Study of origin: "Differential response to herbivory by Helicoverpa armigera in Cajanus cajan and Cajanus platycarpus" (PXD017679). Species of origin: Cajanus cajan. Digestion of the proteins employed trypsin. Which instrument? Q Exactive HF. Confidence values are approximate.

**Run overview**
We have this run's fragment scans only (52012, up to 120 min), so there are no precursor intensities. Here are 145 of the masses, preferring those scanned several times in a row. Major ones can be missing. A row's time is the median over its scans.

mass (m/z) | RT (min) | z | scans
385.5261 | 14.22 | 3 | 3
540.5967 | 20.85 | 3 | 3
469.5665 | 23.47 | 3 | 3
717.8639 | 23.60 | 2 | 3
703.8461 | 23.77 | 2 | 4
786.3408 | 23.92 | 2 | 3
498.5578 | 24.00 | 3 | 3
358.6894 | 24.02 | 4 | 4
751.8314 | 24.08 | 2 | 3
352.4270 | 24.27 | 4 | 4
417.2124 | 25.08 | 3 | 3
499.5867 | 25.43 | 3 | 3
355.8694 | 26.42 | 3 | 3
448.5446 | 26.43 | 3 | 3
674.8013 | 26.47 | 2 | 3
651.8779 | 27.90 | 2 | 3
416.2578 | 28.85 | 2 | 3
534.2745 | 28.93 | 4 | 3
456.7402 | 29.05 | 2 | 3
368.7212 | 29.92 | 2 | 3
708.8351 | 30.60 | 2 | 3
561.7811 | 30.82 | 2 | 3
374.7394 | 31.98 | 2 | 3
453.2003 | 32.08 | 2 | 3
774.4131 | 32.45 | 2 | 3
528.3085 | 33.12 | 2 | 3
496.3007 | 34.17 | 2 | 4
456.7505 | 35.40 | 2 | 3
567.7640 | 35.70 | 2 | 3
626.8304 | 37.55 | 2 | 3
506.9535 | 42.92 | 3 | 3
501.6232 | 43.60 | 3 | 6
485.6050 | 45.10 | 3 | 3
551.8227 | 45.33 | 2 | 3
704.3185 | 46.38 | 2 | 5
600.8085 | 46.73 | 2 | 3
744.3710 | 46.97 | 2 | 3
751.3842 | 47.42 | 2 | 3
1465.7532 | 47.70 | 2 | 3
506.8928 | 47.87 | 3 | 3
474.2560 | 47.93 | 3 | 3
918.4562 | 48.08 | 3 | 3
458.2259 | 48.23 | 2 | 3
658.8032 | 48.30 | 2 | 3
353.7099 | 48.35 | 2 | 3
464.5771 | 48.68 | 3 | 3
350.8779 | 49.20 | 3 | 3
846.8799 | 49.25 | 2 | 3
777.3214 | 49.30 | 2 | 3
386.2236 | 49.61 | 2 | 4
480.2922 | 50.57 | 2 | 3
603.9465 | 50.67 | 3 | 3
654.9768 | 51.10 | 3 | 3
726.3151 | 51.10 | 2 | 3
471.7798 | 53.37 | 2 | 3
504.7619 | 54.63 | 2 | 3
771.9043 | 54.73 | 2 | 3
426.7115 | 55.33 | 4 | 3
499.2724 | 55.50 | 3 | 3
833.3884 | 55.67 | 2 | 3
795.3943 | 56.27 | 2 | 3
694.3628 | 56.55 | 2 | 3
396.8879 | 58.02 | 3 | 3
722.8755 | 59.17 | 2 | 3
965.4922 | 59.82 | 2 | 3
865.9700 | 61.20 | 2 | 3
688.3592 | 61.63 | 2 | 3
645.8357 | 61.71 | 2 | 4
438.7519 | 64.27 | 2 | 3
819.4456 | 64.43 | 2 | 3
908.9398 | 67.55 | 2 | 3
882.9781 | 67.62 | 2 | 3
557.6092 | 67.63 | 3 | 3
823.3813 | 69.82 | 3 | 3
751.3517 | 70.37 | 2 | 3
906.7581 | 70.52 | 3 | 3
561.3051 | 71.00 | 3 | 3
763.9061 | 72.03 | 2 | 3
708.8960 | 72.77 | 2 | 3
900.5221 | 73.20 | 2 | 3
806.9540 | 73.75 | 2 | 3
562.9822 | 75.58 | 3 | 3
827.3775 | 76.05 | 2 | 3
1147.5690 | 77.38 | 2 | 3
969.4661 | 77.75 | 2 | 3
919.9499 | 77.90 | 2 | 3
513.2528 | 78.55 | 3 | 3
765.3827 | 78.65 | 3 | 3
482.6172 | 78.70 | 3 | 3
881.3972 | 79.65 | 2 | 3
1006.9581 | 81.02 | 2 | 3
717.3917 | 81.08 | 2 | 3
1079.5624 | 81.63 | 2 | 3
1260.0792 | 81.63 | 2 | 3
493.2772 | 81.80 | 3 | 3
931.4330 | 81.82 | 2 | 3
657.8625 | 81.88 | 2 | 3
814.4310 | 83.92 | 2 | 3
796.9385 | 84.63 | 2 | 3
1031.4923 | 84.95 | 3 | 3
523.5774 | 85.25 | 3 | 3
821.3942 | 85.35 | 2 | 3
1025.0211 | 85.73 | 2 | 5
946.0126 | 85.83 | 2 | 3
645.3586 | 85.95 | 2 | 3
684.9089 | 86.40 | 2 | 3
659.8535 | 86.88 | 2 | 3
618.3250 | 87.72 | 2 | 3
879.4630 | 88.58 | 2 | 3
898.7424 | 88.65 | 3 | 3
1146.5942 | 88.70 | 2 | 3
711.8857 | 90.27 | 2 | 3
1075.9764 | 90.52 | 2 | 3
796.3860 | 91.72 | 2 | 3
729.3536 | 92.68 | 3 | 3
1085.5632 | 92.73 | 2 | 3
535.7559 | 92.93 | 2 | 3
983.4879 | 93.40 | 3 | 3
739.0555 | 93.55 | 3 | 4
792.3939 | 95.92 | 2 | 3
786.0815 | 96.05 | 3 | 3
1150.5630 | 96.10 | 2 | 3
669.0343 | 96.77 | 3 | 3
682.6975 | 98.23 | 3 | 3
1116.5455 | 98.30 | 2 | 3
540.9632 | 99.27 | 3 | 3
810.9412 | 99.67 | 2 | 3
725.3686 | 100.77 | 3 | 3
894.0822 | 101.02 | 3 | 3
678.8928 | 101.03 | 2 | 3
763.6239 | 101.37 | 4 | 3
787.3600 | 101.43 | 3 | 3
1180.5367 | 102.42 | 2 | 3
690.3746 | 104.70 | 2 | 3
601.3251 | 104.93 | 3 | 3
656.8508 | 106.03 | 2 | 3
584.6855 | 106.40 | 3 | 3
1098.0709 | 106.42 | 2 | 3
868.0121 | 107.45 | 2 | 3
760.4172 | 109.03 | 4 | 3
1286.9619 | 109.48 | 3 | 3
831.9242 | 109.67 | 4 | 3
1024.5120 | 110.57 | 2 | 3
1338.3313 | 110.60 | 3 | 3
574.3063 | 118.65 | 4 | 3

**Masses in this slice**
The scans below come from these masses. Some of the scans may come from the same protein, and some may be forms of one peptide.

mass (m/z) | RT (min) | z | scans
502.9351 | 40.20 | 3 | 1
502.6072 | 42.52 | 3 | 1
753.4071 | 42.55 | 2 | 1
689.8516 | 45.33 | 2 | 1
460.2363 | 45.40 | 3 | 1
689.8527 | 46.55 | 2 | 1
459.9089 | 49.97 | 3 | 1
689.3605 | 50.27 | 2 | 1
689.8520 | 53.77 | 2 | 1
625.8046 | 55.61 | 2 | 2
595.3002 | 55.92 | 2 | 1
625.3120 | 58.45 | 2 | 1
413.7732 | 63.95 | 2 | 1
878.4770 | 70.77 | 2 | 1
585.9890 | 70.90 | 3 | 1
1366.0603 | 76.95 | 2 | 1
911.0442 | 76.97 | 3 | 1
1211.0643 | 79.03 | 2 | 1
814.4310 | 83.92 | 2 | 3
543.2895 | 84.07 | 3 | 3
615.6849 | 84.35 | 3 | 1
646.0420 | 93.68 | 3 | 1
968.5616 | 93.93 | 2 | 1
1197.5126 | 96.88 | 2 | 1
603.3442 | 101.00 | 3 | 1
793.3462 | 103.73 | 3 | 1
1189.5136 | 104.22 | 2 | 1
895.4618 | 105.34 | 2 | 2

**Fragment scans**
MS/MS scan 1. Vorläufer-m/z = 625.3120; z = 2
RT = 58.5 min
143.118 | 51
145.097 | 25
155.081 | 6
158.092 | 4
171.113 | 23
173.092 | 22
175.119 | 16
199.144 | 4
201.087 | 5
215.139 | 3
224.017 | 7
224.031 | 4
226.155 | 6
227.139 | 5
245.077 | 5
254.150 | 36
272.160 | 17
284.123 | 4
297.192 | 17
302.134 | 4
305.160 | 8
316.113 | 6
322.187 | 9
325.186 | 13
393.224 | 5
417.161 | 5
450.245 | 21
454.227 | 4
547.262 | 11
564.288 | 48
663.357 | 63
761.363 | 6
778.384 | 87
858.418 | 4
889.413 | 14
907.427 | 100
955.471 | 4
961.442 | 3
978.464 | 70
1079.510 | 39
Candidate sequences: {"GLTAEDVNGAFR": "99%"}
Protein: Glyceraldehyde-3-phosphate dehydrogenase (KK1_019487, A0A151TCW6)
Explained peaks: 143.118 [a_2], 145.097 [int TA-CO], 155.081 [int TA-H2O], 158.092 [y_1-NH3], 171.113 [b_2], 173.092 [int TA], 175.119 [y_1], 201.087 [int AE], 215.139 [int LT], 245.077 [int ED], 254.150 [b_3-H2O], 272.160 [b_3], 284.123 [int TAE-H2O], 302.134 [int TAE], 305.160 [y_2-NH3], 316.113 [int AED], 322.187 [y_2], 325.186 [b_4-H2O], 393.224 [y_3], 417.161 [int TAED], 450.245 [y_4], 454.227 [b_5-H2O], 547.262 [y_5-NH3], 564.288 [y_5], 663.357 [y_6], 761.363 [y_7-NH3], 778.384 [y_7], 889.413 [y_8-H2O], 907.427 [y_8], 961.442 [y_9-NH3], 978.464 [y_9], 1079.510 [y_10]

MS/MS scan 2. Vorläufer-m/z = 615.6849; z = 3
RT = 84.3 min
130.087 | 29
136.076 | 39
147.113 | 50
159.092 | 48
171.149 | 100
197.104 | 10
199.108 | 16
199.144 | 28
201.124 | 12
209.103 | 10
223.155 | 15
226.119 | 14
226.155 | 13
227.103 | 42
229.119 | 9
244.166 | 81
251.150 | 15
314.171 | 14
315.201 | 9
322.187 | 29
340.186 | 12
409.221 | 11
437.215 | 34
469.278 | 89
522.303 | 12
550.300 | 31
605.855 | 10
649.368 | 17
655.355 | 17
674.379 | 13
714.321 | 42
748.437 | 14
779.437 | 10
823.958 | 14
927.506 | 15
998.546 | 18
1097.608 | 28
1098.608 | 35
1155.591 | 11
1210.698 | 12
Candidate sequences: {"VVDLAHLVASK[Carbamidomethyl]WPGAPK": "75%"}
Protein: Glyceraldehyde-3-phosphate dehydrogenase (KK1_019487, A0A151TCW6), if the peptide is right
Explained peaks: 130.087 [y_1-NH3], 147.113 [y_1], 159.092 [immonium W], 171.149 [a_2], 199.144 [b_2], 201.124 [int DL-CO], 209.103 [int AH], 223.155 [int HL-CO], 226.119 [int PGA], 226.155 [y_2-H2O], 229.119 [int DL], 244.166 [y_2], 251.150 [int HL], 314.171 [b_3], 315.201 [y_3], 322.187 [int LAH], 437.215 [int DLAH], 469.278 [y_5], 605.855 [y_11++], 655.355 [y_6], 674.379 [y_12++], 748.437 [b_7], 823.958 [y_15++], 927.506 [y_8], 998.546 [y_9], 1097.608 [y_10], 1098.608 [y_10 iso1], 1210.698 [y_11]

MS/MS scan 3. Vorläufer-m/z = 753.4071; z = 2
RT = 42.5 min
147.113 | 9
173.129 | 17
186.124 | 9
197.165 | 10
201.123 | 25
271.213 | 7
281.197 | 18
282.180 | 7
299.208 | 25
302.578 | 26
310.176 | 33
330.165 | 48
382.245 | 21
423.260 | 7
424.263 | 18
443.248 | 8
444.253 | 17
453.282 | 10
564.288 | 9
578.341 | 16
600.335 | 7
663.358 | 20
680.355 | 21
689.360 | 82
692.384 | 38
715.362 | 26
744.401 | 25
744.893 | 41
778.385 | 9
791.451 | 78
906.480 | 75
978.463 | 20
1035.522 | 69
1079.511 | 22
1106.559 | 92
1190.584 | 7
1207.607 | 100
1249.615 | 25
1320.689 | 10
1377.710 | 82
Candidate sequences: {"KGLTAEDVNGAFRK": "99%"}
Protein: Glyceraldehyde-3-phosphate dehydrogenase (KK1_019487, A0A151TCW6)
Explained peaks: 147.113 [y_1], 186.124 [b_2], 271.213 [a_3], 281.197 [b_3-H2O], 282.180 [b_3-NH3], 299.208 [b_3], 382.245 [b_4-H2O], 453.282 [b_5-H2O], 578.341 [y_5], 600.335 [b_6], 680.355 [b_13++], 689.360 [y_13++], 692.384 [y_6], 715.362 [b_7], 744.401 [parent-H2O++], 744.893 [parent-NH3++], 791.451 [y_7], 906.480 [y_8], 1035.522 [y_9], 1106.559 [y_10], 1190.584 [y_11-NH3], 1207.607 [y_11], 1320.689 [y_12], 1377.710 [y_13]

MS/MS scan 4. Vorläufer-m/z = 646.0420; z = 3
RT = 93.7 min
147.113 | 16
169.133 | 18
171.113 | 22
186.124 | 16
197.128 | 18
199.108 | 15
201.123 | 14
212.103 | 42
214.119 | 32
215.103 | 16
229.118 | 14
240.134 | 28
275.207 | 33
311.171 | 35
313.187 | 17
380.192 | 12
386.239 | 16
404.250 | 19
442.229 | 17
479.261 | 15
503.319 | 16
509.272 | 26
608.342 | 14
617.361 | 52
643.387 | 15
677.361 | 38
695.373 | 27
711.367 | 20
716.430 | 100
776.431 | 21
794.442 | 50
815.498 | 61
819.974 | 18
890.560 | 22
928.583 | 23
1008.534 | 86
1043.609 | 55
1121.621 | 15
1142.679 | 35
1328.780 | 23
Candidate sequences: {"VPTPNVSVVDLVVNVEKK": "90%", "PVTPNVSVVDLVVNVEKK": "5%"}
These differ by one swap of neighbours.
Protein: Glyceraldehyde-3-phosphate dehydrogenase (KK1_019487, A0A151TCW6)
Explained peaks, taking the likeliest candidate: 147.113 [y_1], 169.133 [a_2], 171.113 [int PT-CO], 186.124 [int NV-CO], 197.128 [b_2], 199.108 [int PT], 201.123 [int DL-CO], 212.103 [int PN], 214.119 [int NV], 215.103 [int VD], 229.118 [int DL], 275.207 [y_2], 311.171 [int PNV], 313.187 [int VVN], 386.239 [y_3-H2O], 404.250 [y_3], 442.229 [int VNVE], 503.319 [y_4], 509.272 [b_5], 608.342 [b_6], 617.361 [y_5], 677.361 [b_7-H2O], 695.373 [b_7], 716.430 [y_6], 776.431 [b_8-H2O], 794.442 [b_8], 815.498 [y_7], 819.974 [y_15++], 928.583 [y_8], 1008.534 [b_10], 1043.609 [y_9], 1121.621 [b_11], 1142.679 [y_10], 1328.780 [y_12]

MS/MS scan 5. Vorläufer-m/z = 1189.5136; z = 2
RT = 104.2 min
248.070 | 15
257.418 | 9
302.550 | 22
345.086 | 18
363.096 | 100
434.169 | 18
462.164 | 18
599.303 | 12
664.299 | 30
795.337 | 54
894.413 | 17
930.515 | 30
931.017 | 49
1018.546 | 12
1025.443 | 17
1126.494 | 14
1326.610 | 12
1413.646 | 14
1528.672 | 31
Candidate sequences: {"C[Carbamidomethyl]SDVSSTIDSSLTMVMGDDMVK": "99%"}
Protein: Glyceraldehyde-3-phosphate dehydrogenase (KK1_019487, A0A151TCW6)
Explained peaks: 248.070 [b_2], 345.086 [b_3-H2O], 363.096 [b_3], 434.169 [a_4], 462.164 [b_4], 664.299 [y_6], 795.337 [y_7], 894.413 [y_8], 1025.443 [y_9], 1126.494 [y_10], 1326.610 [y_12], 1413.646 [y_13], 1528.672 [y_14]

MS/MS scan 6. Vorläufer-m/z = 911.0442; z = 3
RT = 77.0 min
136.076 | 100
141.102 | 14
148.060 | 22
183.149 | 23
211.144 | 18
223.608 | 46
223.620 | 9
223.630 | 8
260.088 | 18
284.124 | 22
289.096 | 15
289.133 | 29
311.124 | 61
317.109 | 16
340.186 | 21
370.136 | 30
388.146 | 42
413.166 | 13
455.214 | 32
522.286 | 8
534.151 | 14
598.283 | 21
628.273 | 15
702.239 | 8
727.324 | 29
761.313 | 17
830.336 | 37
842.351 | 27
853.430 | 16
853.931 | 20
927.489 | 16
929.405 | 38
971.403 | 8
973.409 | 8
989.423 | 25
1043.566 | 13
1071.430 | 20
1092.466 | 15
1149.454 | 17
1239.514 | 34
Candidate sequences: {"AGSGDPLEDFC[Carbamidomethyl]QTNPADEEC[Carbamidomethyl]KVYE": "90%"}
Protein: Glyceraldehyde-3-phosphate dehydrogenase (KK1_019487, A0A151TCW6)
Explained peaks: 136.076 [immonium Y], 148.060 [y_1], 183.149 [int PL-CO], 211.144 [int PL], 260.088 [int SGD], 284.124 [int PAD], 289.096 [int C[Carbamidomethyl]Q], 289.133 [int C[Carbamidomethyl]K], 311.124 [y_2], 317.109 [int GSGD], 340.186 [int PLE], 370.136 [b_5-H2O], 388.146 [b_5], 413.166 [int PADE], 455.214 [int DPLE], 534.151 [int DEEC[Carbamidomethyl]], 598.283 [b_7], 702.239 [int PADEEC[Carbamidomethyl]], 727.324 [b_8], 842.351 [b_9], 971.403 [b_10-H2O], 989.423 [b_10], 1071.430 [y_8], 1149.454 [b_11], 1239.514 [y_10]

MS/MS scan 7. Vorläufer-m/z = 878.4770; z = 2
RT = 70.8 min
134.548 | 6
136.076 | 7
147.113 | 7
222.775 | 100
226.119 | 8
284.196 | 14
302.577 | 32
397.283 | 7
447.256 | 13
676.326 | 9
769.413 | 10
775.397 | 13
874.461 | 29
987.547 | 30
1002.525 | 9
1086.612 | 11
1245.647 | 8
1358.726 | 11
Candidate sequences: {"KDSPLEVIVVNDSGGVK": "90%"}
Protein: Glyceraldehyde-3-phosphate dehydrogenase (KK1_019487, A0A151TCW6)
Explained peaks: 147.113 [y_1], 226.119 [b_2-H2O], 447.256 [y_5], 676.326 [y_7], 769.413 [b_7], 775.397 [y_8], 874.461 [y_9], 987.547 [y_10], 1086.612 [y_11]

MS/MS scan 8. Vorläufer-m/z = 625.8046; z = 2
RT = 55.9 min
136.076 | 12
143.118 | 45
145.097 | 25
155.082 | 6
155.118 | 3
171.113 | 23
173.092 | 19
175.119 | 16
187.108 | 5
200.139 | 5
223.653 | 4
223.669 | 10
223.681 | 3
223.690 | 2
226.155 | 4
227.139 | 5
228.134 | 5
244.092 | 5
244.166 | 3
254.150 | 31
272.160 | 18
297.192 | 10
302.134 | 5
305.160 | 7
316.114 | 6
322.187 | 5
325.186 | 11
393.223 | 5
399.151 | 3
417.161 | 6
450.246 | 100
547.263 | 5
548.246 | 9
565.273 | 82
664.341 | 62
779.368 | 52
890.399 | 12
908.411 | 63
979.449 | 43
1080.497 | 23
Against scan 1, this peptide measures about 0.99 Da heavier. Shared peaks include that scan's b_2, b_3, y_1, y_2, y_3 and y_4. Moved by the same mass: that scan's y_5 to 565.273, y_6 to 664.341, y_7 to 779.368, y_8 to 908.411, y_9 to 979.449.
Candidate sequences: {"GLTAEDVN[Deamidated]GAFR": "99%"}
Protein: Glyceraldehyde-3-phosphate dehydrogenase (KK1_019487, A0A151TCW6)
Explained peaks: 143.118 [a_2], 145.097 [int TA-CO], 155.082 [int TA-H2O], 171.113 [b_2], 173.092 [int TA], 175.119 [y_1], 244.092 [int N[Deamidated]GA], 244.166 [a_3], 254.150 [b_3-H2O], 272.160 [b_3], 302.134 [int TAE], 305.160 [y_2-NH3], 316.114 [int AED], 322.187 [y_2], 325.186 [b_4-H2O], 393.223 [y_3], 417.161 [int TAED], 450.246 [y_4], 548.246 [y_5-NH3], 565.273 [y_5], 664.341 [y_6], 779.368 [y_7], 890.399 [y_8-H2O], 908.411 [y_8], 979.449 [y_9], 1080.497 [y_10]

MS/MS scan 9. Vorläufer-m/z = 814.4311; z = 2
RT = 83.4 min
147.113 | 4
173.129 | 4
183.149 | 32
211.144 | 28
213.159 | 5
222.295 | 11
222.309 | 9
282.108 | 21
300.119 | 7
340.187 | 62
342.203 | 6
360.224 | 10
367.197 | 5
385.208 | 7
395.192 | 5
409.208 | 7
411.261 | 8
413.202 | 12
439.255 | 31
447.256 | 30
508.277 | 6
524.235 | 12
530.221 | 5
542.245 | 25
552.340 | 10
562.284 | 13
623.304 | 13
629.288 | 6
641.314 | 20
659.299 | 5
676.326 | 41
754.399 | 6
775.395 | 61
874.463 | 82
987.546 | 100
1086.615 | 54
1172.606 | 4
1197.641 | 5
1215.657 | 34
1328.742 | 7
Relative to scan 7, this peptide measures about 128.09 Da lighter. Recurring here: that scan's y_1, y_5, y_7, y_8, y_9, y_10 and y_11. Shifted by that mass: scan 7's b_7 to 641.314 (b_6 here).
Candidate sequences: {"DSPLEVIVVNDSGGVK": "99%"}
Protein: Glyceraldehyde-3-phosphate dehydrogenase (KK1_019487, A0A151TCW6)
Explained peaks: 147.113 [y_1], 183.149 [int PL-CO], 211.144 [int PL], 213.159 [int VI], 282.108 [b_3-H2O], 300.119 [b_3], 340.187 [int PLE], 342.203 [int LEV], 360.224 [y_4], 385.208 [a_4], 395.192 [b_4-H2O], 413.202 [b_4], 439.255 [int PLEV], 447.256 [y_5], 524.235 [b_5-H2O], 542.245 [b_5], 552.340 [int PLEVI], 562.284 [y_6], 623.304 [b_6-H2O], 641.314 [b_6], 659.299 [y_7-NH3], 676.326 [y_7], 754.399 [b_7], 775.395 [y_8], 874.463 [y_9], 987.546 [y_10], 1086.615 [y_11], 1197.641 [y_12-H2O], 1215.657 [y_12], 1328.742 [y_13]

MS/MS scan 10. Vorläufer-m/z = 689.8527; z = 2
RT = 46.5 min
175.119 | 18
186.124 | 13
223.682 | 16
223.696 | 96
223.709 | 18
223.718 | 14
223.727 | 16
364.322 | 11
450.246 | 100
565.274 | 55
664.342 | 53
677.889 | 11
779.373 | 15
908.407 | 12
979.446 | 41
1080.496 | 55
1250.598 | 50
Compared with scan 8, this peptide measures about 128.10 Da heavier. The peaks in common include scan 8's y_1, y_4, y_5, y_6, y_7, y_8, y_9 and y_10.
Candidate sequences: {"KGLTAEDVN[Deamidated]GAFR": "99%"}
Protein: Glyceraldehyde-3-phosphate dehydrogenase (KK1_019487, A0A151TCW6)
Explained peaks: 175.119 [y_1], 186.124 [b_2], 450.246 [y_4], 565.274 [y_5], 664.342 [y_6], 779.373 [y_7], 908.407 [y_8], 979.446 [y_9], 1080.496 [y_10], 1250.598 [y_12]

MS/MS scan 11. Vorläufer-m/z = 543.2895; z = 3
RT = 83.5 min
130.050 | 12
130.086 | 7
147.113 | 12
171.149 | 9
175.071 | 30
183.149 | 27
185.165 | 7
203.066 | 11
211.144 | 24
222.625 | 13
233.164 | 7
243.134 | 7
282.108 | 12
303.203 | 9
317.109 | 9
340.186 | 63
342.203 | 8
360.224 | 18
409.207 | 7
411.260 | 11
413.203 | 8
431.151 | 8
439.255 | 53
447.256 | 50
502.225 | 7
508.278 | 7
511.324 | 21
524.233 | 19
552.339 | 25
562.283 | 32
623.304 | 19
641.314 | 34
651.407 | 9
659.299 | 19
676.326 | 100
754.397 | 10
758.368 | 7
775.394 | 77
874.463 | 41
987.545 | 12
The same neutral mass as scan 9, in a different charge state and at about the same time. Recurring here: scan 9's y_1, y_4, y_5, y_6, y_7, y_8, y_9 and y_10.
Candidate sequences: {"DSPLEVIVVNDSGGVK": "99%"}
Protein: Glyceraldehyde-3-phosphate dehydrogenase (KK1_019487, A0A151TCW6)
Explained peaks: 130.086 [y_1-NH3], 147.113 [y_1], 175.071 [a_2], 183.149 [int PL-CO], 203.066 [b_2], 211.144 [int PL], 243.134 [int LE], 282.108 [b_3-H2O], 303.203 [y_3], 317.109 [int NDS], 340.186 [int PLE], 342.203 [int LEV], 360.224 [y_4], 413.203 [b_4], 439.255 [int PLEV], 447.256 [y_5], 524.233 [b_5-H2O], 552.339 [int PLEVI], 562.283 [y_6], 623.304 [b_6-H2O], 641.314 [b_6], 651.407 [int PLEVIV], 659.299 [y_7-NH3], 676.326 [y_7], 754.397 [b_7], 758.368 [y_8-NH3], 775.394 [y_8], 874.463 [y_9], 987.545 [y_10]

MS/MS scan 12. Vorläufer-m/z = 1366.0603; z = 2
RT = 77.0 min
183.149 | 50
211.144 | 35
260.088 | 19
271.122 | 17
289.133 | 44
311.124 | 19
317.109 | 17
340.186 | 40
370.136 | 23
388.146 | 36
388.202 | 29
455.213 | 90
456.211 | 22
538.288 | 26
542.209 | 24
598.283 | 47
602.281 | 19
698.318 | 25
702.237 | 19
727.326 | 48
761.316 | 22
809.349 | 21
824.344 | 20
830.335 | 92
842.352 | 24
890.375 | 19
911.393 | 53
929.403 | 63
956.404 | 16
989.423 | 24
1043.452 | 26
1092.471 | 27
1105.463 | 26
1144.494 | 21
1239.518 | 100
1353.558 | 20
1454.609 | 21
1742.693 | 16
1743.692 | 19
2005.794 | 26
Same neutral mass as scan 6, at another charge and at about the same time. The peaks in common include scan 6's b_5, b_7, b_8, b_9, b_10, y_2 and y_10.
Candidate sequences: {"AGSGDPLEDFC[Carbamidomethyl]QTNPADEEC[Carbamidomethyl]KVYE": "99%"}
Protein: Glyceraldehyde-3-phosphate dehydrogenase (KK1_019487, A0A151TCW6)
Explained peaks: 260.088 [int SGD], 311.124 [y_2], 317.109 [int GSGD], 340.186 [int PLE], 370.136 [b_5-H2O], 388.146 [b_5], 388.202 [int C[Carbamidomethyl]KV], 455.213 [int DPLE], 538.288 [y_4], 542.209 [int PADEE], 598.283 [b_7], 602.281 [int PLEDF], 698.318 [y_5], 702.237 [int PADEEC[Carbamidomethyl]], 727.326 [b_8], 809.349 [y_6-H2O], 824.344 [b_9-H2O], 842.352 [b_9], 956.404 [y_7], 989.423 [b_10], 1239.518 [y_10], 1353.558 [y_11], 1454.609 [y_12], 1742.693 [y_14], 1743.692 [y_14 iso1]

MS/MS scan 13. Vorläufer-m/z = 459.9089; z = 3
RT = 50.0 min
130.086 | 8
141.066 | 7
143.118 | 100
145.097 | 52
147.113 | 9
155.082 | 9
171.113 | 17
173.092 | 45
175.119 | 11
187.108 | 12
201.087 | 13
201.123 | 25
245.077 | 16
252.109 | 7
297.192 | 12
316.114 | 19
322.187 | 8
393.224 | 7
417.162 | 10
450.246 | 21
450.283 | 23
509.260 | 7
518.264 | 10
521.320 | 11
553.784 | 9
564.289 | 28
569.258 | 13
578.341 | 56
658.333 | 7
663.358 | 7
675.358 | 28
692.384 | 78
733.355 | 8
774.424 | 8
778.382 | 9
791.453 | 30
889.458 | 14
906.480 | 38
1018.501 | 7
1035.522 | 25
Relative to scan 3, this peptide measures about 128.09 Da lighter. Recurring here: scan 3's y_1, y_5, y_6, y_7, y_8 and y_9. Moved by the same mass: scan 3's b_3 to 171.113 (b_2 here).
Candidate sequences: {"GLTAEDVNGAFRK": "99%"}
Protein: Glyceraldehyde-3-phosphate dehydrogenase (KK1_019487, A0A151TCW6)
Explained peaks: 130.086 [y_1-NH3], 143.118 [a_2], 145.097 [int TA-CO], 147.113 [y_1], 155.082 [int TA-H2O], 171.113 [b_2], 173.092 [int TA], 201.087 [int AE], 245.077 [int ED], 316.114 [int AED], 417.162 [int TAED], 450.283 [y_3], 509.260 [y_9-H2O++], 518.264 [y_9++], 521.320 [y_4], 553.784 [y_10++], 569.258 [b_6-H2O], 578.341 [y_5], 675.358 [y_6-NH3], 692.384 [y_6], 774.424 [y_7-NH3], 791.453 [y_7], 889.458 [y_8-NH3], 906.480 [y_8], 1018.501 [y_9-NH3], 1035.522 [y_9]

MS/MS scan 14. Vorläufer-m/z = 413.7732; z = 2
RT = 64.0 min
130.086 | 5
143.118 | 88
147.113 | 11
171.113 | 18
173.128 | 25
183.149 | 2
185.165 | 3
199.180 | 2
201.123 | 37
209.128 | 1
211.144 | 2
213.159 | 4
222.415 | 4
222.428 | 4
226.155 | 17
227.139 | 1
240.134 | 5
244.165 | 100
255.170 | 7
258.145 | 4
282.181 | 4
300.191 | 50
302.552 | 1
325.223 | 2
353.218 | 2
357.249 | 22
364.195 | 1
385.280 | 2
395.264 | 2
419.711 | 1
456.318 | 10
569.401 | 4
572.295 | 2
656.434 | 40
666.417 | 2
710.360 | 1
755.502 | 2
Candidate sequences: {"AVSLVLPK": "99%"}
Protein: Glyceraldehyde-3-phosphate dehydrogenase (KK1_019487, A0A151TCW6)
Explained peaks: 130.086 [y_1-NH3], 143.118 [a_2], 147.113 [y_1], 171.113 [b_2], 173.128 [int SL-CO], 183.149 [int LP-CO], 185.165 [int LV-CO], 201.123 [int SL], 211.144 [int LP], 213.159 [int LV], 226.155 [y_2-H2O], 227.139 [y_2-NH3], 240.134 [b_3-H2O], 244.165 [y_2], 258.145 [b_3], 282.181 [int VSL-H2O], 300.191 [int VSL], 353.218 [b_4-H2O], 357.249 [y_3], 456.318 [y_4], 569.401 [y_5], 656.434 [y_6], 755.502 [y_7]

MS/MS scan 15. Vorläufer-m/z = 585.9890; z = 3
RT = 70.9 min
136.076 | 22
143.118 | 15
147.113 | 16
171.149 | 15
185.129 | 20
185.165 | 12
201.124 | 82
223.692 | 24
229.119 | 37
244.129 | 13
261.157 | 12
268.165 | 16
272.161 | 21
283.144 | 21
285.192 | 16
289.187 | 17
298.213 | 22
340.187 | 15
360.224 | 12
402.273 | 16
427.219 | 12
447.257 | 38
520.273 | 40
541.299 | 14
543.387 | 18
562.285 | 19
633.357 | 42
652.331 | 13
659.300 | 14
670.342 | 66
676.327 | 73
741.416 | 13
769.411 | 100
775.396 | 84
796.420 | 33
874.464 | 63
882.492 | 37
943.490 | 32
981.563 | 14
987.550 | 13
The same neutral mass as scan 7, at another charge and at about the same time. Shared peaks include that scan's b_7, y_1, y_5, y_7, y_8, y_9 and y_10.
Candidate sequences: {"KDSPLEVIVVNDSGGVK": "99%"}
Protein: Glyceraldehyde-3-phosphate dehydrogenase (KK1_019487, A0A151TCW6)
Explained peaks: 147.113 [y_1], 201.124 [int EV-CO], 229.119 [int EV], 244.129 [b_2], 285.192 [y_3-H2O], 340.187 [int PLE], 360.224 [y_4], 427.219 [int SPLE], 447.257 [y_5], 541.299 [b_5], 562.285 [y_6], 652.331 [b_6-H2O], 659.300 [y_7-NH3], 670.342 [b_6], 676.327 [y_7], 741.416 [a_7], 769.411 [b_7], 775.396 [y_8], 796.420 [b_16-H2O++], 874.464 [y_9], 882.492 [b_8], 981.563 [b_9], 987.550 [y_10]

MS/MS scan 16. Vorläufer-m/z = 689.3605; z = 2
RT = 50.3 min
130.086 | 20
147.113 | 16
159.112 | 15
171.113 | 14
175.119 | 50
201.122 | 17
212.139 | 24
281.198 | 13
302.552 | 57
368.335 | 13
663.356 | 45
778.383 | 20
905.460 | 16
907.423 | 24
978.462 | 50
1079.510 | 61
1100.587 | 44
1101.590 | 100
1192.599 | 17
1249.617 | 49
Against scan 10, this peptide measures about 0.98 Da lighter. Recurring here: that scan's y_1. Moved by the same mass: that scan's y_6 to 663.356, y_7 to 778.383, y_8 to 907.423, y_9 to 978.462, y_10 to 1079.510.
Candidate sequences: {"KGLTAEDVNGAFR": "99%"}
Protein: Glyceraldehyde-3-phosphate dehydrogenase (KK1_019487, A0A151TCW6)
Explained peaks: 171.113 [int GL], 175.119 [y_1], 281.198 [b_3-H2O], 663.356 [y_6], 778.383 [y_7], 907.423 [y_8], 978.462 [y_9], 1079.510 [y_10], 1192.599 [y_11], 1249.617 [y_12]

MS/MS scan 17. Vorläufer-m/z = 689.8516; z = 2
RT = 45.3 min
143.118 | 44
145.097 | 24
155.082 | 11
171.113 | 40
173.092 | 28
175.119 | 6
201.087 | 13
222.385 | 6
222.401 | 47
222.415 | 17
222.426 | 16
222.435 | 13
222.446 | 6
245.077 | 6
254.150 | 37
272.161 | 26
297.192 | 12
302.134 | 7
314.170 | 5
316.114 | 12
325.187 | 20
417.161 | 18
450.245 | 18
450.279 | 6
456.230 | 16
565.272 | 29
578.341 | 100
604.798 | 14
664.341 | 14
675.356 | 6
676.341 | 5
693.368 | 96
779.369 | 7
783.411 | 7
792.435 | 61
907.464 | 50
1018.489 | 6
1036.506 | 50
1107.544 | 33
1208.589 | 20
Relative to scan 13, the neutral mass is about 0.98 Da heavier. Shared peaks include that scan's b_2, y_3 and y_5. Moved by the same mass: scan 13's y_6 to 693.368, y_7 to 792.435, y_8 to 907.464, y_9 to 1036.506.
Candidate sequences: {"GLTAEDVN[Deamidated]GAFRK": "99%"}
Protein: Glyceraldehyde-3-phosphate dehydrogenase (KK1_019487, A0A151TCW6)
Explained peaks: 143.118 [a_2], 145.097 [int TA-CO], 155.082 [int TA-H2O], 171.113 [b_2], 173.092 [int TA], 201.087 [int AE], 245.077 [int ED], 254.150 [b_3-H2O], 272.161 [b_3], 302.134 [int TAE], 316.114 [int AED], 325.187 [b_4-H2O], 417.161 [int TAED], 450.279 [y_3], 578.341 [y_5], 604.798 [y_11++], 676.341 [y_6-NH3], 693.368 [y_6], 792.435 [y_7], 907.464 [y_8], 1018.489 [y_9-H2O], 1036.506 [y_9], 1107.544 [y_10], 1208.589 [y_11]

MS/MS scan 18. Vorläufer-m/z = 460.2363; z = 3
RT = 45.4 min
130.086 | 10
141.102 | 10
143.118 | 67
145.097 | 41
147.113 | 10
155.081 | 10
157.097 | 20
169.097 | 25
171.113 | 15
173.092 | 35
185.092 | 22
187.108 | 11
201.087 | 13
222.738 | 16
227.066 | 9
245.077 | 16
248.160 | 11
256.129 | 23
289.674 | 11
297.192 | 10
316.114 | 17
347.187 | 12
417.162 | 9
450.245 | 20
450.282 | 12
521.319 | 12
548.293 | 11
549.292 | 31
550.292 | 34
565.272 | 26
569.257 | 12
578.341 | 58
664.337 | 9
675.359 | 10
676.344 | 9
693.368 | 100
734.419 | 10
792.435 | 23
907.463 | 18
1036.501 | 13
The same neutral mass as scan 17, in a different charge state and at about the same time. Shared peaks include scan 17's b_2, y_3, y_5, y_6, y_7, y_8 and y_9.
Candidate sequences: {"GLTAEDVN[Deamidated]GAFRK": "99%"}
Protein: Glyceraldehyde-3-phosphate dehydrogenase (KK1_019487, A0A151TCW6)
Explained peaks: 130.086 [y_1-NH3], 143.118 [a_2], 145.097 [int TA-CO], 147.113 [y_1], 155.081 [int TA-H2O], 171.113 [b_2], 173.092 [int TA], 201.087 [int AE], 227.066 [int ED-H2O], 245.077 [int ED], 289.674 [y_5++], 316.114 [int AED], 347.187 [y_6++], 417.162 [int TAED], 450.282 [y_3], 521.319 [y_4], 569.257 [b_6-H2O], 578.341 [y_5], 676.344 [y_6-NH3], 693.368 [y_6], 792.435 [y_7], 907.463 [y_8], 1036.501 [y_9]

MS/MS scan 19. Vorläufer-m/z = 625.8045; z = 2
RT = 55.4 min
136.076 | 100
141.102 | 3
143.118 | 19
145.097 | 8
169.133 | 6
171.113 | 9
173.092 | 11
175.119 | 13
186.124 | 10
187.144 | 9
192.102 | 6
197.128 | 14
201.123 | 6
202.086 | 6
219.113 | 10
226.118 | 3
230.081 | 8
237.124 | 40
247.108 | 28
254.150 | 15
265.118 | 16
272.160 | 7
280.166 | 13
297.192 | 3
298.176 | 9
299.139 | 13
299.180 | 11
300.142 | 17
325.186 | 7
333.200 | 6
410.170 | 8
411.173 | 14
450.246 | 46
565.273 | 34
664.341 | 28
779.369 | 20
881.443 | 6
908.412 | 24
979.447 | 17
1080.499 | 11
Same precursor as scan 8. Recurring here: that scan's y_1, y_4, y_5, y_6, y_7, y_8, y_9 and y_10.
Candidate sequences: {"GLTAEDVN[Deamidated]GAFR": "99%"}
Protein: Glyceraldehyde-3-phosphate dehydrogenase (KK1_019487, A0A151TCW6)
Explained peaks: 143.118 [a_2], 171.113 [b_2], 175.119 [y_1], 254.150 [b_3-H2O], 272.160 [b_3], 325.186 [b_4-H2O], 450.246 [y_4], 565.273 [y_5], 664.341 [y_6], 779.369 [y_7], 908.412 [y_8], 979.447 [y_9], 1080.499 [y_10]

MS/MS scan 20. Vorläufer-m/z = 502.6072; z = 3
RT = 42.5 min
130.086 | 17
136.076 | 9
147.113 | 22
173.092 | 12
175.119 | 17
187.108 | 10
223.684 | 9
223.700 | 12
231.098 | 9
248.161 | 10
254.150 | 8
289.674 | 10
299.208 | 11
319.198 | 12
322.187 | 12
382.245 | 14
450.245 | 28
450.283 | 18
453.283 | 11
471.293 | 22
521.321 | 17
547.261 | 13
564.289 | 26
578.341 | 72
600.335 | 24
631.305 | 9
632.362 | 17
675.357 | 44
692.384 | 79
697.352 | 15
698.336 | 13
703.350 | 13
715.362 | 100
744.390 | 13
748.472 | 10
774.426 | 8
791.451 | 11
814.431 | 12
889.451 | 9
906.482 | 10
Same neutral mass as scan 3, at another charge and at about the same time. The peaks in common include scan 3's b_3, b_6, b_7, y_1, y_5, y_6, y_7 and y_8.
Candidate sequences: {"KGLTAEDVNGAFRK": "99%"}
Protein: Glyceraldehyde-3-phosphate dehydrogenase (KK1_019487, A0A151TCW6)
Explained peaks: 130.086 [y_1-NH3], 147.113 [y_1], 173.092 [int TA], 289.674 [y_5++], 299.208 [b_3], 382.245 [b_4-H2O], 450.283 [y_3], 453.283 [b_5-H2O], 471.293 [b_5], 521.321 [y_4], 578.341 [y_5], 600.335 [b_6], 675.357 [y_6-NH3], 692.384 [y_6], 697.352 [b_7-H2O], 698.336 [b_7-NH3], 715.362 [b_7], 774.426 [y_7-NH3], 791.451 [y_7], 814.431 [b_8], 889.451 [y_8-NH3], 906.482 [y_8]

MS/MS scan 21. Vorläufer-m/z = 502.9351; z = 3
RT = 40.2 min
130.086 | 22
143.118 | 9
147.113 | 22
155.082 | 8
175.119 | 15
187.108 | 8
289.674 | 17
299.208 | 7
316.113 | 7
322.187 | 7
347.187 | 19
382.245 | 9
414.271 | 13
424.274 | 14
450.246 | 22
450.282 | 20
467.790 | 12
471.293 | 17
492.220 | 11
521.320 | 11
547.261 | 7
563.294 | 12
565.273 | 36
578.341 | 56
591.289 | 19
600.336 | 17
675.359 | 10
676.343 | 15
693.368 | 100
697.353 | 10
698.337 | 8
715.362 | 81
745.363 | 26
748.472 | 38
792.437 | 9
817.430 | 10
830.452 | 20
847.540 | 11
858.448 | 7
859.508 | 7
Relative to scan 20, this peptide measures about 0.98 Da heavier. Shared peaks include scan 20's b_5, b_6, b_7, y_1, y_3, y_4, y_5 and y_5++. Shifted by that mass: that scan's y_6 to 693.368, y_7 to 792.437.
Candidate sequences: {"KGLTAEDVN[Deamidated]GAFRK": "99%"}
Protein: Glyceraldehyde-3-phosphate dehydrogenase (KK1_019487, A0A151TCW6)
Explained peaks: 130.086 [y_1-NH3], 147.113 [y_1], 289.674 [y_5++], 299.208 [b_3], 316.113 [int AED], 347.187 [y_6++], 382.245 [b_4-H2O], 450.282 [y_3], 471.293 [b_5], 521.320 [y_4], 578.341 [y_5], 600.336 [b_6], 676.343 [y_6-NH3], 693.368 [y_6], 697.353 [b_7-H2O], 698.337 [b_7-NH3], 715.362 [b_7], 792.437 [y_7]

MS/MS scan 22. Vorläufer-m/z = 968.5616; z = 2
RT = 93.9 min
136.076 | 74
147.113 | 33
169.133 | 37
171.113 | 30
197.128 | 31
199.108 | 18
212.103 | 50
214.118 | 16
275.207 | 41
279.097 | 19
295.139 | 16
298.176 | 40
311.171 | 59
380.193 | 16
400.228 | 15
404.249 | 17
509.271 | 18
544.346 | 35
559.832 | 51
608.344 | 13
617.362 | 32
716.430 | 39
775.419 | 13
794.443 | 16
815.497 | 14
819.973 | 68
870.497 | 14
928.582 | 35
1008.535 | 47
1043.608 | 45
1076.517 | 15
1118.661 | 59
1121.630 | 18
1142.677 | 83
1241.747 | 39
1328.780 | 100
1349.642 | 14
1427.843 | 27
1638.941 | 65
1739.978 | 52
The same neutral mass as scan 4, at another charge and at about the same time. Shared peaks include scan 4's y_5, y_6, y_7, y_8, y_9, y_10, y_12 and y_15++.
Candidate sequences: {"VPTPNVSVVDLVVNVEKK": "99%"}
Protein: Glyceraldehyde-3-phosphate dehydrogenase (KK1_019487, A0A151TCW6)
Explained peaks: 147.113 [y_1], 169.133 [a_2], 171.113 [int PT-CO], 197.128 [b_2], 199.108 [int PT], 212.103 [int PN], 214.118 [int NV], 275.207 [y_2], 298.176 [b_3], 311.171 [int PNV], 404.249 [y_3], 509.271 [b_5], 608.344 [b_6], 617.362 [y_5], 716.430 [y_6], 794.443 [b_8], 815.497 [y_7], 819.973 [y_15++], 870.497 [y_16++], 928.582 [y_8], 1008.535 [b_10], 1043.608 [y_9], 1142.677 [y_10], 1241.747 [y_11], 1328.780 [y_12], 1427.843 [y_13], 1638.941 [y_15], 1739.978 [y_16]

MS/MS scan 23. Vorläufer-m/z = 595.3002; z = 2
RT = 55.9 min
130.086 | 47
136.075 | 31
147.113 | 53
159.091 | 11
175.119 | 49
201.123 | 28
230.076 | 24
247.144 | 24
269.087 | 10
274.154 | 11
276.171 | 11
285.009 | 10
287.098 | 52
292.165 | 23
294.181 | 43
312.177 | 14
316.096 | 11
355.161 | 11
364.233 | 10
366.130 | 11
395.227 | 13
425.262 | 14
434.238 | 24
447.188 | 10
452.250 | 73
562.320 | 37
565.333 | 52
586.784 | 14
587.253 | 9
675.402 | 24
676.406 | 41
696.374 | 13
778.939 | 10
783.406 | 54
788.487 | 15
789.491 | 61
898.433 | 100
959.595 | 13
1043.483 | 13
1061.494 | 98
Candidate sequences: {"KYDSMLGTFK": "99%"}
Protein: Glyceraldehyde-3-phosphate dehydrogenase (KK1_019487, A0A151TCW6)
Explained peaks: 130.086 [y_1-NH3], 136.075 [immonium Y], 147.113 [y_1], 274.154 [b_2-H2O], 276.171 [y_2-H2O], 292.165 [b_2], 294.181 [y_2], 366.130 [int YDS], 395.227 [y_3], 434.238 [y_4-H2O], 447.188 [int DSML], 452.250 [y_4], 565.333 [y_5], 586.784 [parent-NH3++], 696.374 [y_6], 783.406 [y_7], 898.433 [y_8], 1043.483 [b_9], 1061.494 [y_9]

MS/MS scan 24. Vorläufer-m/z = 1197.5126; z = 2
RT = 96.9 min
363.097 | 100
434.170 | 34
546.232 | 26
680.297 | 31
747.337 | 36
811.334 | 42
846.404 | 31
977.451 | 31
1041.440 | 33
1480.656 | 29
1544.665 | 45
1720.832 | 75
Relative to scan 5, the neutral mass is about 16.00 Da heavier. Recurring here: that scan's b_3. Moved by the same mass: scan 5's y_6 to 680.297, y_7 to 811.334, y_9 to 1041.440, y_14 to 1544.665.
Candidate sequences: {"C[Carbamidomethyl]SDVSSTIDSSLTMVMGDDM[Oxidation]VK": "50%"}
Protein: Glyceraldehyde-3-phosphate dehydrogenase (KK1_019487, A0A151TCW6), if the peptide is right
Explained peaks: 363.097 [b_3], 680.297 [y_6], 747.337 [y_7-CH4SO], 811.334 [y_7], 846.404 [y_8-CH4SO], 1041.440 [y_9], 1544.665 [y_14]

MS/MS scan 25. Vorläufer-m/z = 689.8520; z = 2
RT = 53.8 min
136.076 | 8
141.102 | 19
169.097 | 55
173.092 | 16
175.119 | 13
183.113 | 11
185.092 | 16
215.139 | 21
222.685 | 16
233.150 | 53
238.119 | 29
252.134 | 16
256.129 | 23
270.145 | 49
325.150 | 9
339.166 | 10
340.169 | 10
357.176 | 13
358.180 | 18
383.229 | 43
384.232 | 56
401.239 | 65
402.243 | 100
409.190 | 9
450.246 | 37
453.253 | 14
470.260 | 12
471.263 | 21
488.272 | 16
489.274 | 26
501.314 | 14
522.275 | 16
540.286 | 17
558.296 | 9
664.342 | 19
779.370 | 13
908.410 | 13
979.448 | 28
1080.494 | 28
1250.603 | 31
The same precursor as scan 10, but 7 min later. Recurring here: that scan's y_1, y_4, y_6, y_7, y_8, y_9, y_10 and y_12.
Candidate sequences: {"KGLTAEDVN[Deamidated]GAFR": "99%"}
Protein: Glyceraldehyde-3-phosphate dehydrogenase (KK1_019487, A0A151TCW6)
Explained peaks: 169.097 [b_2-NH3], 175.119 [y_1], 383.229 [b_4-NH3], 450.246 [y_4], 664.342 [y_6], 779.370 [y_7], 908.410 [y_8], 979.448 [y_9], 1080.494 [y_10], 1250.603 [y_12]

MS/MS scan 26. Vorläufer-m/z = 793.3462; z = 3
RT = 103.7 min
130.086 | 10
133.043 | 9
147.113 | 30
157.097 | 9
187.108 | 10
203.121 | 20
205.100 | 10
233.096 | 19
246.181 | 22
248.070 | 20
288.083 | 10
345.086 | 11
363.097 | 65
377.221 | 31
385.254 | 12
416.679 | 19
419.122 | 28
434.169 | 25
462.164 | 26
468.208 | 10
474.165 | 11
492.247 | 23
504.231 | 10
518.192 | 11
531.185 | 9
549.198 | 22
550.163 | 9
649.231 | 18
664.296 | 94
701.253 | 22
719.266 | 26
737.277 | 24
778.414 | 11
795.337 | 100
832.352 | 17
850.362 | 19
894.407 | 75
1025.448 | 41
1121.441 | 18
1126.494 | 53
The same neutral mass as scan 5, in a different charge state and at about the same time. Recurring here: scan 5's b_2, b_3, b_4, y_6, y_7, y_8, y_9 and y_10.
Candidate sequences: {"C[Carbamidomethyl]SDVSSTIDSSLTMVMGDDMVK": "99%"}
Protein: Glyceraldehyde-3-phosphate dehydrogenase (KK1_019487, A0A151TCW6)
Explained peaks: 130.086 [y_1-NH3], 133.043 [a_1], 147.113 [y_1], 187.108 [int VS], 205.100 [int TM-CO], 233.096 [int TM], 246.181 [y_2], 248.070 [b_2], 288.083 [int GDD], 345.086 [b_3-H2O], 363.097 [b_3], 377.221 [y_3], 419.122 [int MGDD], 434.169 [a_4], 462.164 [b_4], 492.247 [y_4], 531.185 [b_5-H2O], 549.198 [b_5], 664.296 [y_6], 719.266 [b_7-H2O], 737.277 [b_7], 795.337 [y_7], 832.352 [b_8-H2O], 850.362 [b_8], 894.407 [y_8], 1025.448 [y_9], 1121.441 [b_11-H2O], 1126.494 [y_10]

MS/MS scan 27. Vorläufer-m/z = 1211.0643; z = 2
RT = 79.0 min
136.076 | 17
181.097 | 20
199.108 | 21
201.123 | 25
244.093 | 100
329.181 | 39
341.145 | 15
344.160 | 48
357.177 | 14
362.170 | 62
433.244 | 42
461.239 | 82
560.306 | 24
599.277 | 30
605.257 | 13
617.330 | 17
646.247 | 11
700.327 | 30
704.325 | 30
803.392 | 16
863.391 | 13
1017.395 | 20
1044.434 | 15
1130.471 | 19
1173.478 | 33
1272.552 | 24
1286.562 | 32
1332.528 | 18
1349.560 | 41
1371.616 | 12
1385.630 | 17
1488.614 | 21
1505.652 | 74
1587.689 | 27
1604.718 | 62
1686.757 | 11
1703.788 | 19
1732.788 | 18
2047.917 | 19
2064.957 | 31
Candidate sequences: {"GADIPTYVVGVNEQDYTHEISN": "90%"}
Protein: Glyceraldehyde-3-phosphate dehydrogenase (KK1_019487, A0A151TCW6)
Explained peaks: 136.076 [immonium Y], 181.097 [int PT-H2O], 199.108 [int PT], 201.123 [int IS], 244.093 [b_3], 329.181 [a_4], 344.160 [int PTY-H2O], 357.177 [b_4], 362.170 [int PTY], 461.239 [int PTYV], 560.306 [int PTYVV], 599.277 [y_5], 617.330 [int PTYVVG], 700.327 [y_6], 863.391 [y_7], 1332.528 [y_11-NH3], 1349.560 [y_11], 1488.614 [y_13-NH3], 1505.652 [y_13], 1587.689 [y_14-NH3], 1604.718 [y_14], 1686.757 [y_15-NH3], 1703.788 [y_15], 2047.917 [y_18-NH3], 2064.957 [y_18]

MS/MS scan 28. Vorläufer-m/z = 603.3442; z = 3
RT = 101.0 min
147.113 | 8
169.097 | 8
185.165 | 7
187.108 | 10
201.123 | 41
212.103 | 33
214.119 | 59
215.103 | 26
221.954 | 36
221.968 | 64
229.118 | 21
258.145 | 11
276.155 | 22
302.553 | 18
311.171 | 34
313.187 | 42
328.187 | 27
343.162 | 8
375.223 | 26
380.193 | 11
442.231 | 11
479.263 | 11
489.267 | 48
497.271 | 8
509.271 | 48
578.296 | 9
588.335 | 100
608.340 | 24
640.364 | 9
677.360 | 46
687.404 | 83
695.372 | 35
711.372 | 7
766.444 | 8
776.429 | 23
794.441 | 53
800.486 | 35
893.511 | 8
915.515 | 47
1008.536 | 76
Relative to scan 4, this peptide measures about 128.09 Da lighter. Shared peaks include that scan's b_5, b_6, b_7, b_8, b_10 and y_1. Shifted by that mass: that scan's y_3 to 276.155 (y_2 here), y_4 to 375.223 (y_3 here), y_5 to 489.267 (y_4 here), y_6 to 588.335 (y_5 here), y_7 to 687.404 (y_6 here).
Candidate sequences: {"VPTPNVSVVDLVVNVEK": "98%"}
Protein: Glyceraldehyde-3-phosphate dehydrogenase (KK1_019487, A0A151TCW6)
Explained peaks: 147.113 [y_1], 169.097 [int VS-H2O], 187.108 [int VS], 201.123 [int DL-CO], 212.103 [int PN], 214.119 [int NV], 215.103 [int VD], 229.118 [int DL], 258.145 [y_2-H2O], 276.155 [y_2], 311.171 [int PNV], 313.187 [int VVN], 328.187 [int VDL], 343.162 [int NVE], 375.223 [y_3], 442.231 [int VNVE], 489.267 [y_4], 497.271 [int PNVSV], 509.271 [b_5], 588.335 [y_5], 608.340 [b_6], 677.360 [b_7-H2O], 687.404 [y_6], 695.372 [b_7], 766.444 [a_8], 776.429 [b_8-H2O], 794.441 [b_8], 800.486 [y_7], 893.511 [b_9], 915.515 [y_8], 1008.536 [b_10]

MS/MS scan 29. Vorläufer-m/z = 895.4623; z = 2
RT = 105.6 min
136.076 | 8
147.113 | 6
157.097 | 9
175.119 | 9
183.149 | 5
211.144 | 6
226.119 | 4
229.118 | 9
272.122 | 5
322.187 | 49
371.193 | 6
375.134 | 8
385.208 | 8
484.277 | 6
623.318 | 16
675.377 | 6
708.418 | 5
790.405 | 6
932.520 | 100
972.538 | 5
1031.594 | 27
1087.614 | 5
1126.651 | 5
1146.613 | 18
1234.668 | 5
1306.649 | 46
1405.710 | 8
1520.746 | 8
Candidate sequences: {"GVLDVC[Carbamidomethyl]DVPLVSVDFR": "99%"}
Protein: Glyceraldehyde-3-phosphate dehydrogenase (KK1_019487, A0A151TCW6)
Explained peaks: 157.097 [b_2], 175.119 [y_1], 183.149 [int PL-CO], 211.144 [int PL], 229.118 [int LD], 322.187 [y_2], 375.134 [int DVC[Carbamidomethyl]], 385.208 [b_4], 484.277 [b_5], 623.318 [y_5], 932.520 [y_8], 1031.594 [y_9], 1146.613 [y_10], 1306.649 [y_11], 1405.710 [y_12], 1520.746 [y_13]

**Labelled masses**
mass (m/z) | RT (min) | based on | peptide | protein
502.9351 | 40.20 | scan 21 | KGLTAEDVN[Deamidated]GAFRK | Glyceraldehyde-3-phosphate dehydrogenase (A0A151TCW6)
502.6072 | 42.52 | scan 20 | KGLTAEDVNGAFRK | Glyceraldehyde-3-phosphate dehydrogenase (A0A151TCW6)
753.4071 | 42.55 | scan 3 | KGLTAEDVNGAFRK | Glyceraldehyde-3-phosphate dehydrogenase (A0A151TCW6)
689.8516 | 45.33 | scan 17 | GLTAEDVN[Deamidated]GAFRK | Glyceraldehyde-3-phosphate dehydrogenase (A0A151TCW6)
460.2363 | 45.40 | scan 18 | GLTAEDVN[Deamidated]GAFRK | Glyceraldehyde-3-phosphate dehydrogenase (A0A151TCW6)
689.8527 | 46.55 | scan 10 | KGLTAEDVN[Deamidated]GAFR | Glyceraldehyde-3-phosphate dehydrogenase (A0A151TCW6)
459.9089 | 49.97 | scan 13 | GLTAEDVNGAFRK | Glyceraldehyde-3-phosphate dehydrogenase (A0A151TCW6)
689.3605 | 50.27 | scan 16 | KGLTAEDVNGAFR | Glyceraldehyde-3-phosphate dehydrogenase (A0A151TCW6)
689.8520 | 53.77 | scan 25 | KGLTAEDVN[Deamidated]GAFR | Glyceraldehyde-3-phosphate dehydrogenase (A0A151TCW6)
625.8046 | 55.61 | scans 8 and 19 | GLTAEDVN[Deamidated]GAFR | Glyceraldehyde-3-phosphate dehydrogenase (A0A151TCW6)
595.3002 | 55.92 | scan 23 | KYDSMLGTFK | Glyceraldehyde-3-phosphate dehydrogenase (A0A151TCW6)
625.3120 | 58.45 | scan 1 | GLTAEDVNGAFR | Glyceraldehyde-3-phosphate dehydrogenase (A0A151TCW6)
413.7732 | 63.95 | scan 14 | AVSLVLPK | Glyceraldehyde-3-phosphate dehydrogenase (A0A151TCW6)
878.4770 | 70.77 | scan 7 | KDSPLEVIVVNDSGGVK | Glyceraldehyde-3-phosphate dehydrogenase (A0A151TCW6)
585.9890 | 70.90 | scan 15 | KDSPLEVIVVNDSGGVK | Glyceraldehyde-3-phosphate dehydrogenase (A0A151TCW6)
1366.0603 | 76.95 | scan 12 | AGSGDPLEDFC[Carbamidomethyl]QTNPADEEC[Carbamidomethyl]KVYE | Glyceraldehyde-3-phosphate dehydrogenase (A0A151TCW6)
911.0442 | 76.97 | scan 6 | AGSGDPLEDFC[Carbamidomethyl]QTNPADEEC[Carbamidomethyl]KVYE | Glyceraldehyde-3-phosphate dehydrogenase (A0A151TCW6)
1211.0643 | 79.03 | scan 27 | GADIPTYVVGVNEQDYTHEISN | Glyceraldehyde-3-phosphate dehydrogenase (A0A151TCW6)
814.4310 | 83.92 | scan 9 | DSPLEVIVVNDSGGVK | Glyceraldehyde-3-phosphate dehydrogenase (A0A151TCW6)
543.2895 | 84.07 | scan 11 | DSPLEVIVVNDSGGVK | Glyceraldehyde-3-phosphate dehydrogenase (A0A151TCW6)
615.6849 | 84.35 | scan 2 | VVDLAHLVASK[Carbamidomethyl]WPGAPK (uncertain) | Glyceraldehyde-3-phosphate dehydrogenase (A0A151TCW6), if the peptide is right
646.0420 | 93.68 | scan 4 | VPTPNVSVVDLVVNVEKK | Glyceraldehyde-3-phosphate dehydrogenase (A0A151TCW6)
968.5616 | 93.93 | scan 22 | VPTPNVSVVDLVVNVEKK | Glyceraldehyde-3-phosphate dehydrogenase (A0A151TCW6)
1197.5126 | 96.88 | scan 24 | C[Carbamidomethyl]SDVSSTIDSSLTMVMGDDM[Oxidation]VK (uncertain) | Glyceraldehyde-3-phosphate dehydrogenase (A0A151TCW6), if the peptide is right
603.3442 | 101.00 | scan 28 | VPTPNVSVVDLVVNVEK | Glyceraldehyde-3-phosphate dehydrogenase (A0A151TCW6)
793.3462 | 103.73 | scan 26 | C[Carbamidomethyl]SDVSSTIDSSLTMVMGDDMVK | Glyceraldehyde-3-phosphate dehydrogenase (A0A151TCW6)
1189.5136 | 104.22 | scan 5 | C[Carbamidomethyl]SDVSSTIDSSLTMVMGDDMVK | Glyceraldehyde-3-phosphate dehydrogenase (A0A151TCW6)
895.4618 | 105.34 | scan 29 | GVLDVC[Carbamidomethyl]DVPLVSVDFR | Glyceraldehyde-3-phosphate dehydrogenase (A0A151TCW6)

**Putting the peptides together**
- Scans 1, 3, 4, 5, 6, 7, 8, 9, 10, 11, 12, 13, 14, 15, 16, 17, 18, 19, 20, 21, 22, 23, 25, 26, 27, 28 and 29: 14 peptides of Glyceraldehyde-3-phosphate dehydrogenase (KK1_019487, A0A151TCW6). These scans cover residues 102-118, 125-134, 205-226, 296-303, 315-345, 353-390 and 422-445 of its 445 residues. Scans 2 and 24 may belong here too.